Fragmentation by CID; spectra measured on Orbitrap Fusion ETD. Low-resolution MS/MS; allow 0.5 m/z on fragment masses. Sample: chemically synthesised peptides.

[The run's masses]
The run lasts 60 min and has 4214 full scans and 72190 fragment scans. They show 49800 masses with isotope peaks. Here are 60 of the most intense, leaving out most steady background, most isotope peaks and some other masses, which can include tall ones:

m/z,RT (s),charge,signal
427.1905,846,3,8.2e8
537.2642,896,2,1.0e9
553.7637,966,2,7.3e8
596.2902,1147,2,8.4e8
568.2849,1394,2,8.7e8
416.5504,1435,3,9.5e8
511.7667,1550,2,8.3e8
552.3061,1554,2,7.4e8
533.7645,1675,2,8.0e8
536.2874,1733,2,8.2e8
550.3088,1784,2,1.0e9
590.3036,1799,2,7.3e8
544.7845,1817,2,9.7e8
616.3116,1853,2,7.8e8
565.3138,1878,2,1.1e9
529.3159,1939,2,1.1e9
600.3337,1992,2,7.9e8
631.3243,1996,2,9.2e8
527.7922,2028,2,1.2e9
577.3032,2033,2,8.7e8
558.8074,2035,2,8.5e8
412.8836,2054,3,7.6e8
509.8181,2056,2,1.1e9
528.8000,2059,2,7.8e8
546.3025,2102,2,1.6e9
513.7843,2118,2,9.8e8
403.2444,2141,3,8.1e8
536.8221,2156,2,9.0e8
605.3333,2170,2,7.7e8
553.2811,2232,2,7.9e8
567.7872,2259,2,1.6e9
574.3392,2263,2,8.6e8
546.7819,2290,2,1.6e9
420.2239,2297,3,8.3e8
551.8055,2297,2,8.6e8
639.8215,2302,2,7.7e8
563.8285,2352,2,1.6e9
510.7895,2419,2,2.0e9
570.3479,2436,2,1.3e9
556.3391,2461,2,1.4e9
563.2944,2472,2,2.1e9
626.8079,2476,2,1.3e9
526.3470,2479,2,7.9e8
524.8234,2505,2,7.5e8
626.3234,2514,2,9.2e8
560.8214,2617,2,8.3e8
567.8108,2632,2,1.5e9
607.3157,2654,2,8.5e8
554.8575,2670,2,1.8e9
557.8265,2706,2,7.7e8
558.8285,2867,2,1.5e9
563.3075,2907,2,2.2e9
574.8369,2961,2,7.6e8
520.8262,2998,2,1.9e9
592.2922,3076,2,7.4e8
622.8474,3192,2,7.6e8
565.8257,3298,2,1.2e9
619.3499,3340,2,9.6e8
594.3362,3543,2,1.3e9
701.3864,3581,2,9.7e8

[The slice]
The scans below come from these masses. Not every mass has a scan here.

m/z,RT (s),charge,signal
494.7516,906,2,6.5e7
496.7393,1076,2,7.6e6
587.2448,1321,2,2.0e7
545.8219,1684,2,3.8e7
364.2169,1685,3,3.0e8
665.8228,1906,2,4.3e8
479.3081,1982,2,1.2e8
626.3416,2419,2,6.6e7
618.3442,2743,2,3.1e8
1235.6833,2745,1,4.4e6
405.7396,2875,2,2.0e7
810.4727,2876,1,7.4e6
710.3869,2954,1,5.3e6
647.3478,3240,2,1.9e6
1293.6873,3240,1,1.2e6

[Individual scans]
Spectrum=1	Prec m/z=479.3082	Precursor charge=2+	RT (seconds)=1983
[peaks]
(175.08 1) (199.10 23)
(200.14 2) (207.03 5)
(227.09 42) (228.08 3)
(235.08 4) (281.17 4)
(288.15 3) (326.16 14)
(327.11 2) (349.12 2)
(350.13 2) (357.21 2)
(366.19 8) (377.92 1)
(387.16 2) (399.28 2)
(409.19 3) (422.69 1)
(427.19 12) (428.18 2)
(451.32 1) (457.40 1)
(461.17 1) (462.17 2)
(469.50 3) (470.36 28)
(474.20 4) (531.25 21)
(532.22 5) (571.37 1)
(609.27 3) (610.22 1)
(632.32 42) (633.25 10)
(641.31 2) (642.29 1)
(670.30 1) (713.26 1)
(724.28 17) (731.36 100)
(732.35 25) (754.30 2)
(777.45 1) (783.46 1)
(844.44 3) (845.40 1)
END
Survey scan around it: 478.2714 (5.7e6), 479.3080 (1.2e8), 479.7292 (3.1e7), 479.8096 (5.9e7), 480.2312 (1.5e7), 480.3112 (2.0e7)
Ranking:
1. ILVTGSVIR - 99%
Fragment assignments: 175.08: y1, 199.10: a2, 227.09: b2, 288.15: y2, 326.16: b3, 357.21: y7-H2O++, 366.19: y7++, 387.16: y3, 409.19: b4-H2O, 427.19: b4, 428.18: b4 isotope, 470.36: precursor-H2O++, 474.20: y4, 531.25: y5, 532.22: y5 isotope, 632.32: y6, 633.25: y6 isotope, 670.30: b7, 731.36: y7, 732.35: y7 isotope, 783.46: b8, 844.44: y8, 845.40: y8 isotope

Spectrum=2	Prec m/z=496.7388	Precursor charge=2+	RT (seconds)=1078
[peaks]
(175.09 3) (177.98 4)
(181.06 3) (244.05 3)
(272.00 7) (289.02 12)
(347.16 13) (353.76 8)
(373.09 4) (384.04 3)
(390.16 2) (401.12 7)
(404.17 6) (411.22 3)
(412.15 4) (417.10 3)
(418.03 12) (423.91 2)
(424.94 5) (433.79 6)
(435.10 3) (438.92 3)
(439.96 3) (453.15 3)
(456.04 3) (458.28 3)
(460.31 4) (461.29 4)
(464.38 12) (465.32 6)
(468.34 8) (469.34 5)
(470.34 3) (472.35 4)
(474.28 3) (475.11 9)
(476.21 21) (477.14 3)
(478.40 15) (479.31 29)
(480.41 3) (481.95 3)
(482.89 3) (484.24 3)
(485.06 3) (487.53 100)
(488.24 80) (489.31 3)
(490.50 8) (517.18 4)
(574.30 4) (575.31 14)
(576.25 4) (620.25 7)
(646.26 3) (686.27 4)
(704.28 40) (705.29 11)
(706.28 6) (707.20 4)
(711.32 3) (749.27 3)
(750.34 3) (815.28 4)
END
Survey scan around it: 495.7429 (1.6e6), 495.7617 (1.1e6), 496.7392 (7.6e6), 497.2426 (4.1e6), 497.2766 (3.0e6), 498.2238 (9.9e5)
Ranking:
1. C[Carbamidomethyl]QEVESLK - 99%
Fragment assignments: 272.00: b2-NH3, 289.02: b2, 347.16: y3, 390.16: a3, 401.12: b3-NH3, 418.03: b3, 458.28: y4-H2O, 476.21: y4, 477.14: y4 isotope, 487.53: precursor-H2O++, 517.18: b4, 575.31: y5, 576.25: y5 isotope, 646.26: b5, 686.27: y6-H2O, 704.28: y6, 705.29: y6 isotope

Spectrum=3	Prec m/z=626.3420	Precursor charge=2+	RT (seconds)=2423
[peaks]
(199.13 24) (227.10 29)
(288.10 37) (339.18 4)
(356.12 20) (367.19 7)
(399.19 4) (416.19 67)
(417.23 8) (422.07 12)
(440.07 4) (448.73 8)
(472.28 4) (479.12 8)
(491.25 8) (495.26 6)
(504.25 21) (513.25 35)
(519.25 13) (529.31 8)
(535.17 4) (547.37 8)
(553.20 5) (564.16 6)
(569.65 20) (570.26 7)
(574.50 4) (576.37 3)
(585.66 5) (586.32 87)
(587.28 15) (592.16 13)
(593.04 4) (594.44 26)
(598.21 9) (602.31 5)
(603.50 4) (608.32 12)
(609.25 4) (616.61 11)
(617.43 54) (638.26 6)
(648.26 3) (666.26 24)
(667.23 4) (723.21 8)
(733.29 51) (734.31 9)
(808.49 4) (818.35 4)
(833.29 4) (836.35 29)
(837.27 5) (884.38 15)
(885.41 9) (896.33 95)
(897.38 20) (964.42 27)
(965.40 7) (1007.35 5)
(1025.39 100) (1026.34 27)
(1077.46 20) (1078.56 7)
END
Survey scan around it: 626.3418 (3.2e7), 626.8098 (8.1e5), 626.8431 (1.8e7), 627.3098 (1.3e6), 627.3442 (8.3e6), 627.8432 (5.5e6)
Ranking:
1. LLEYM[Oxidation]GLQLR - 99%
Fragment assignments: 199.13: a2, 227.10: b2, 288.10: y2, 356.12: b3, 367.19: y6++, 399.19: y3-NH3, 416.19: y3, 417.23: y3 isotope, 448.73: y7++, 491.25: a4, 504.25: y8-H2O++, 513.25: y8++, 519.25: b4, 529.31: y4, 569.65: y9++, 586.32: y5, 587.28: y5 isotope, 617.43: precursor-H2O++, 638.26: a5, 648.26: b5-H2O, 666.26: b5, 667.23: b5 isotope, 723.21: b6, 733.29: y6, 734.31: y6 isotope, 818.35: b7-H2O, 836.35: b7, 837.27: b7 isotope, 896.33: y7, 897.38: y7 isotope, 964.42: b8, 965.40: b8 isotope, 1007.35: y8-H2O, 1025.39: y8, 1026.34: y8 isotope, 1077.46: b9, 1078.56: b9 isotope

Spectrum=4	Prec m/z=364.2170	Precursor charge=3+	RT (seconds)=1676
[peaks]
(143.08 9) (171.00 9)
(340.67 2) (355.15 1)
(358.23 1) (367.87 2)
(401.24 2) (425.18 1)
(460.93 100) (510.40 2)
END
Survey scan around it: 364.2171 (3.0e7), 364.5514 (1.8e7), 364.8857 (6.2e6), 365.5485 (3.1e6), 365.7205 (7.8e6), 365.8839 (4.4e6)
Ranking:
1. AVGEPLVHIR - 90%
Fragment assignments: 143.08: a2, 171.00: b2, 367.87: y6++, 460.93: y8++

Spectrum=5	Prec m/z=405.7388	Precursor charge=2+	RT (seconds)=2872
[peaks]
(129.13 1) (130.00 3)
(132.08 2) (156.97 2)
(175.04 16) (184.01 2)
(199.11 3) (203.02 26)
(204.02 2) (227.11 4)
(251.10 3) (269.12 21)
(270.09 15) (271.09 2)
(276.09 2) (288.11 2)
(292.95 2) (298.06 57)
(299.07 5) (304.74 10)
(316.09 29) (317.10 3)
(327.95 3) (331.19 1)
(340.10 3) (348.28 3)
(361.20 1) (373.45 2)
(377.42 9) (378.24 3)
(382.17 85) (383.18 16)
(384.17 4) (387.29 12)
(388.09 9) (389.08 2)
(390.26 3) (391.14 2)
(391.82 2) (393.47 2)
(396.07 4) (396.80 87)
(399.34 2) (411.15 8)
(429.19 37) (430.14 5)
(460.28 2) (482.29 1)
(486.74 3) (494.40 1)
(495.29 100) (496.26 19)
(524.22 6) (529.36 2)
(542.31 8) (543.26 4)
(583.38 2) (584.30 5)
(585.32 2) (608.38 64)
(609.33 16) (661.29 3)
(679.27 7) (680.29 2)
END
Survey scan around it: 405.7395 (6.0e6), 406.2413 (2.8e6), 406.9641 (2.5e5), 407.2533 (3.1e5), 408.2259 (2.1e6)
Ranking:
1. DSLLIHL - 99%
Fragment assignments: 132.08: y1, 175.04: a2, 203.02: b2, 251.10: y2-H2O, 269.12: y2, 288.11: a3, 298.06: b3-H2O, 304.74: y5++, 316.09: b3, 348.28: y6++, 382.17: y3, 383.18: y3 isotope, 396.80: precursor-H2O++, 411.15: b4-H2O, 429.19: b4, 430.14: b4 isotope, 495.29: y4, 496.26: y4 isotope, 524.22: b5-H2O, 542.31: b5, 543.26: b5 isotope, 608.38: y5, 609.33: y5 isotope, 661.29: b6-H2O, 679.27: b6, 680.29: b6 isotope

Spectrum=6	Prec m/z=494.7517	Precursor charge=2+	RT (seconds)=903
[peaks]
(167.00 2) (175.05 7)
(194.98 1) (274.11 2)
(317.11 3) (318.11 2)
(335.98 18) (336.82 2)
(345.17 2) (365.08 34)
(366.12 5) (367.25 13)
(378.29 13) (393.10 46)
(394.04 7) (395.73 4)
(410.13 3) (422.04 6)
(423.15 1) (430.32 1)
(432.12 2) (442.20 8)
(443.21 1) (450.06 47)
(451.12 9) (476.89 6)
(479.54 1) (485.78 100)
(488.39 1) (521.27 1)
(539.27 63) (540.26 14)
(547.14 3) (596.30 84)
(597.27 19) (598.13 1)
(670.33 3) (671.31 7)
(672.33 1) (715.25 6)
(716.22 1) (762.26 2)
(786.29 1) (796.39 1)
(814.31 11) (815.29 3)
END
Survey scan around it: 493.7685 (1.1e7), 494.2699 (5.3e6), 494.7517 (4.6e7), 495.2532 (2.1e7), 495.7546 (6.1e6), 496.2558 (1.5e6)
Ranking:
1. [Gln->pyro-Glu]-QSGHGPPAVR - 99%
Fragment assignments: 175.05: y1, 274.11: y2, 345.17: y3, 365.08: a4, 367.25: y7++, 393.10: b4, 394.04: b4 isotope, 395.73: y8++, 422.04: a5, 432.12: b5-H2O, 442.20: y4, 443.21: y4 isotope, 450.06: b5, 451.12: b5 isotope, 485.78: precursor-H2O++, 539.27: y5, 540.26: y5 isotope, 547.14: b6, 596.30: y6, 597.27: y6 isotope, 715.25: b8, 814.31: b9, 815.29: b9 isotope

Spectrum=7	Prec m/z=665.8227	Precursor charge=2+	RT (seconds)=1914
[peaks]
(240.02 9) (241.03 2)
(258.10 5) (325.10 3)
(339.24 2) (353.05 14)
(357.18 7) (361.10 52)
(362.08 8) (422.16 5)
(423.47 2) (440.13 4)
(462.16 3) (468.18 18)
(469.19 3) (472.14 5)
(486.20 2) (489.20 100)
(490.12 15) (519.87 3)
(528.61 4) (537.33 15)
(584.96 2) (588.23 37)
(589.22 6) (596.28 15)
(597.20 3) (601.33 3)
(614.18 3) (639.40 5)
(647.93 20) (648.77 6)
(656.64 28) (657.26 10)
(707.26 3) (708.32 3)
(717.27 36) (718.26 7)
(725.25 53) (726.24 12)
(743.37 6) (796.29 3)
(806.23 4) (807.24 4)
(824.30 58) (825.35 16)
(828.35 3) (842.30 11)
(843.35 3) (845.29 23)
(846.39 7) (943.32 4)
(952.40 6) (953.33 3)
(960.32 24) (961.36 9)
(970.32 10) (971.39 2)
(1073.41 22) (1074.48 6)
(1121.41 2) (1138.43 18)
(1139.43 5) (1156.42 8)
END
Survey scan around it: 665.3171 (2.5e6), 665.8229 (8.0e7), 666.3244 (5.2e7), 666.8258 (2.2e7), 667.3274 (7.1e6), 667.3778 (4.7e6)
Ranking:
1. EQLDQEVQWR - 99%
Fragment assignments: 240.02: b2-H2O, 258.10: b2, 353.05: b3-H2O, 361.10: y2, 362.08: y2 isotope, 468.18: b4-H2O, 472.14: y3-NH3, 486.20: b4, 489.20: y3, 490.12: y3 isotope, 537.33: y8++, 588.23: y4, 589.22: y4 isotope, 596.28: b5-H2O, 601.33: y9++, 614.18: b5, 656.64: precursor-H2O++, 717.27: y5, 718.26: y5 isotope, 725.25: b6-H2O, 743.37: b6, 824.30: b7-H2O, 825.35: b7-H2O isotope, 828.35: y6-NH3, 842.30: b7, 843.35: b7 isotope, 845.29: y6, 846.39: y6 isotope, 943.32: y7-NH3, 952.40: b8-H2O, 960.32: y7, 961.36: y7 isotope, 970.32: b8, 971.39: b8 isotope, 1073.41: y8, 1074.48: y8 isotope, 1138.43: b9-H2O, 1156.42: b9

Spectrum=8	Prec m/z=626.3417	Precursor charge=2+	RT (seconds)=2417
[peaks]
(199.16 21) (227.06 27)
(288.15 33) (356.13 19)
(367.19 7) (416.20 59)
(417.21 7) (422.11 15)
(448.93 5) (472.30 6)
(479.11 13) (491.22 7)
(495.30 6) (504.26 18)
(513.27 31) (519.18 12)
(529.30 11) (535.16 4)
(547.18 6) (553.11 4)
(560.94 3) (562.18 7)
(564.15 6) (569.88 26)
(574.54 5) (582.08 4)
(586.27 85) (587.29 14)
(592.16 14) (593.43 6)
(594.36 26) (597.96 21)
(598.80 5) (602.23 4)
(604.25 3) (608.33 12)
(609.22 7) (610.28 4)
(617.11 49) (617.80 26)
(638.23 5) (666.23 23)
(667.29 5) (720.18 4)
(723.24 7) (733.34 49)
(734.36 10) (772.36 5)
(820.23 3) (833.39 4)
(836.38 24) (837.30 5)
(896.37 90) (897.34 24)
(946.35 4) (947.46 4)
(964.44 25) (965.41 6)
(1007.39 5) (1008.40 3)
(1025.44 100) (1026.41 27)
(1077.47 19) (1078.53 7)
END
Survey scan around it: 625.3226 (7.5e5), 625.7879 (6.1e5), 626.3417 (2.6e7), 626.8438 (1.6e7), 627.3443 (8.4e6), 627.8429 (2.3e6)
The same precursor as scan 3 and at about the same time. Recurring here: scan 3's y4, y5, y6, y6++, y7, y8, y8++ and y9++.
Ranking:
1. LLEYM[Oxidation]GLQLR - 99%
Fragment assignments: 199.16: a2, 227.06: b2, 288.15: y2, 356.13: b3, 367.19: y6++, 416.20: y3, 417.21: y3 isotope, 491.22: a4, 504.26: y8-H2O++, 513.27: y8++, 519.18: b4, 529.30: y4, 569.88: y9++, 586.27: y5, 587.29: y5 isotope, 617.11: precursor-H2O++, 638.23: a5, 666.23: b5, 667.29: b5 isotope, 723.24: b6, 733.34: y6, 734.36: y6 isotope, 836.38: b7, 837.30: b7 isotope, 896.37: y7, 897.34: y7 isotope, 946.35: b8-H2O, 964.44: b8, 965.41: b8 isotope, 1007.39: y8-H2O, 1025.44: y8, 1026.41: y8 isotope, 1077.47: b9, 1078.53: b9 isotope

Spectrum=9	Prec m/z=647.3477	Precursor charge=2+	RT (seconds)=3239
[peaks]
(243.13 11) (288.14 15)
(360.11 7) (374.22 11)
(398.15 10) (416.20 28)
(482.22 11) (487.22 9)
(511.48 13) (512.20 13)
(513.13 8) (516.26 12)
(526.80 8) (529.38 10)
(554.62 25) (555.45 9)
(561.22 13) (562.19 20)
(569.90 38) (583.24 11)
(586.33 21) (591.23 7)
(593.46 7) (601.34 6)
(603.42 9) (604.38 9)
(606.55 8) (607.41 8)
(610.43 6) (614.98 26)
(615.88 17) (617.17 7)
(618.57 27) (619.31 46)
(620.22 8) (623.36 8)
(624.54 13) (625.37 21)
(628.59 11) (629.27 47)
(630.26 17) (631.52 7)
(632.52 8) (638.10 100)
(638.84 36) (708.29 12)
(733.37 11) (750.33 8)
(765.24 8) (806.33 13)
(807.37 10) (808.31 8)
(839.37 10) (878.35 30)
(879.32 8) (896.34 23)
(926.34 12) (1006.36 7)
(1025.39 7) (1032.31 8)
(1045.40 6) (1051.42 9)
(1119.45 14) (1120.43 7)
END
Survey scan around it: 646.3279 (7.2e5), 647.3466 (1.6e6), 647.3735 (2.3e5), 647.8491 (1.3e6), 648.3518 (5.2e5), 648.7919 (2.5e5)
Against scan 3, the neutral mass is about 42.01 Da heavier. Shared peaks include that scan's y2, y3, y4, y5, y6, y7, y8 and y9++. Shifted by that mass: that scan's b3 to 398.15, b4 to 561.22, b5 to 708.29, b6 to 765.24, b7 to 878.35.
Ranking:
1. [Acetyl]-LLEYM[Oxidation]GLQLR - 90%
Fragment assignments: 288.14: y2, 398.15: b3, 416.20: y3, 529.38: y4, 561.22: b4, 569.90: y9++, 586.33: y5, 638.10: precursor-H2O++, 708.29: b5, 733.37: y6, 765.24: b6, 878.35: b7, 896.34: y7, 1006.36: b8, 1025.39: y8, 1119.45: b9

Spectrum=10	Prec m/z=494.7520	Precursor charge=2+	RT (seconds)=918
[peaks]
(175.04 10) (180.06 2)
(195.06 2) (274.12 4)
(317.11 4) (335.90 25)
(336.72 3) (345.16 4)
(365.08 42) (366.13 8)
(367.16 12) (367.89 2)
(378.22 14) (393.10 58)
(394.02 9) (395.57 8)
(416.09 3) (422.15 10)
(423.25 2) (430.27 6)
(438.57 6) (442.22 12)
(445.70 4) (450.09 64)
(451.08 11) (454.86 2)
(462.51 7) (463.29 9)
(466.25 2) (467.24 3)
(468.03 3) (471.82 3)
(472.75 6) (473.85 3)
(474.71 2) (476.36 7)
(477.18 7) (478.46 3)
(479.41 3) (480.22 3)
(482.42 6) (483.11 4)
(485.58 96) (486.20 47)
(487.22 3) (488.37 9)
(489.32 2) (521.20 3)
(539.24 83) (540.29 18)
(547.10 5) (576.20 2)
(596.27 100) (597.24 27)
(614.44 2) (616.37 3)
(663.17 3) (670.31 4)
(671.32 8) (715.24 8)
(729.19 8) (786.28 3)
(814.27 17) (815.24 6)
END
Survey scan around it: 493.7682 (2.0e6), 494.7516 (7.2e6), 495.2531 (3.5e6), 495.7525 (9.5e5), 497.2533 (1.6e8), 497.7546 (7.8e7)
Same precursor as scan 6 and at about the same time. Recurring here: that scan's b9, y1, y2, y3, y4, y5, y6 and y7++.
Ranking:
1. [Gln->pyro-Glu]-QSGHGPPAVR - 99%
Fragment assignments: 175.04: y1, 274.12: y2, 345.16: y3, 365.08: a4, 367.16: y7++, 393.10: b4, 394.02: b4 isotope, 422.15: a5, 442.22: y4, 450.09: b5, 451.08: b5 isotope, 485.58: precursor-H2O++, 521.20: y5-H2O, 539.24: y5, 540.29: y5 isotope, 547.10: b6, 596.27: y6, 597.24: y6 isotope, 715.24: b8, 786.28: a9, 814.27: b9, 815.24: b9 isotope

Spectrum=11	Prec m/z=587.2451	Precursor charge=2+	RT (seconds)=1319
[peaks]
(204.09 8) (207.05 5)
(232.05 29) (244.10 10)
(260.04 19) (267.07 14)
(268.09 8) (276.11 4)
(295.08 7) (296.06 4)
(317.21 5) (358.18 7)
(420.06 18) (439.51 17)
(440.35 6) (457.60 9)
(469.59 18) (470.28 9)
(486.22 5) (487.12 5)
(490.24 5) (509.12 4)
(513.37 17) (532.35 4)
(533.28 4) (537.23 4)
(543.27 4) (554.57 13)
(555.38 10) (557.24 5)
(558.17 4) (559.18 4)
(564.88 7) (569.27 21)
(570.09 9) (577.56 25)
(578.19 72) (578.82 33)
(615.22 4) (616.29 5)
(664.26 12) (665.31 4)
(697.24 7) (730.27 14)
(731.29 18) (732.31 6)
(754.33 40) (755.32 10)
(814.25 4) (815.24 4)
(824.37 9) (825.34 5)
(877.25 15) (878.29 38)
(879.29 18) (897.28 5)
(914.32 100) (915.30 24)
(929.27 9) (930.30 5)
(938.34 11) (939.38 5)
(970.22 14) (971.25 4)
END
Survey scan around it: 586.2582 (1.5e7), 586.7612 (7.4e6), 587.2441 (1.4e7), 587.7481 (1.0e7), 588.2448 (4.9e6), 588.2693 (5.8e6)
Ranking:
1. C[Carbamidomethyl]VC[Carbamidomethyl]GGC[Carbamidomethyl]YLGK - 99%
Fragment assignments: 204.09: y2, 232.05: a2, 260.04: b2, 317.21: y3, 420.06: b3, 457.60: y8++, 578.19: precursor-H2O++, 697.24: y6, 754.33: y7, 755.32: y7 isotope, 897.28: y8-NH3, 914.32: y8, 915.30: y8 isotope, 970.22: b8, 971.25: b8 isotope

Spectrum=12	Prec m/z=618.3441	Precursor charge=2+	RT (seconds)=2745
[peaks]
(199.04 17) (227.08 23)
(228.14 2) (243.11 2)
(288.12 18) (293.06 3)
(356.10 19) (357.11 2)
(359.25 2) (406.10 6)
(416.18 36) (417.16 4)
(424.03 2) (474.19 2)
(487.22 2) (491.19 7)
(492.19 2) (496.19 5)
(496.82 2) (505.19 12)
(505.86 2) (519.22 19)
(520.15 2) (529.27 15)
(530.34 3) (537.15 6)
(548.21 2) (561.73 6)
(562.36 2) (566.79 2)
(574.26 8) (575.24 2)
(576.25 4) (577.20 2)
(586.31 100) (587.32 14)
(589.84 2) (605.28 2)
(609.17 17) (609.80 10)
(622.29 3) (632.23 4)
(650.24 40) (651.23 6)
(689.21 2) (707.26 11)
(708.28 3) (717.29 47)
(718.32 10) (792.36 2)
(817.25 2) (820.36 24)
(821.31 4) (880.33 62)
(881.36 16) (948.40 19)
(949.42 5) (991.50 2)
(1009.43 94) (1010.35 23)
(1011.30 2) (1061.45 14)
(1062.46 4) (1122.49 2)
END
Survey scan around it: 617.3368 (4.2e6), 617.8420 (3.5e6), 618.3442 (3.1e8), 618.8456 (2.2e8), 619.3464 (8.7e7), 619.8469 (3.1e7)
Compared with scan 8, the neutral mass is about 16.00 Da lighter. Shared peaks include that scan's b2, b3, b4, y2, y3, y4 and y5. Moved by the same mass: that scan's b5 to 650.24, b6 to 707.26, b7 to 820.36, b8 to 948.40, b9 to 1061.45.
Ranking:
1. LLEYMGLQLR - 99%
Fragment assignments: 199.04: a2, 227.08: b2, 288.12: y2, 356.10: b3, 357.11: b3 isotope, 359.25: y6++, 416.18: y3, 417.16: y3 isotope, 491.19: a4, 496.19: y8-H2O++, 505.19: y8++, 519.22: b4, 520.15: b4 isotope, 529.27: y4, 530.34: y4 isotope, 561.73: y9++, 586.31: y5, 587.32: y5 isotope, 609.17: precursor-H2O++, 622.29: a5, 632.23: b5-H2O, 650.24: b5, 651.23: b5 isotope, 689.21: b6-H2O, 707.26: b6, 708.28: b6 isotope, 717.29: y6, 718.32: y6 isotope, 792.36: a7, 820.36: b7, 821.31: b7 isotope, 880.33: y7, 881.36: y7 isotope, 948.40: b8, 949.42: b8 isotope, 991.50: y8-H2O, 1009.43: y8, 1010.35: y8 isotope, 1061.45: b9, 1062.46: b9 isotope

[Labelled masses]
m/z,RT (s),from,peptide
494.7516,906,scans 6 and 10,[Gln->pyro-Glu]-QSGHGPPAVR
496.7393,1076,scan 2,C[Carbamidomethyl]QEVESLK
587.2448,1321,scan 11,C[Carbamidomethyl]VC[Carbamidomethyl]GGC[Carbamidomethyl]YLGK
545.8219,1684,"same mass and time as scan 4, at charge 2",AVGEPLVHIR
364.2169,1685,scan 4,AVGEPLVHIR
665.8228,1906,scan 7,EQLDQEVQWR
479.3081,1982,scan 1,ILVTGSVIR
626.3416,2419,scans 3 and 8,LLEYM[Oxidation]GLQLR
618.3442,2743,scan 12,LLEYMGLQLR
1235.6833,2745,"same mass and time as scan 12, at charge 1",LLEYMGLQLR
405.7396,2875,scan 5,DSLLIHL
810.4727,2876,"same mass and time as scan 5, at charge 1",DSLLIHL
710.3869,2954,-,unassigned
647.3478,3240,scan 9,[Acetyl]-LLEYM[Oxidation]GLQLR
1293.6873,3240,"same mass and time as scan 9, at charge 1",[Acetyl]-LLEYM[Oxidation]GLQLR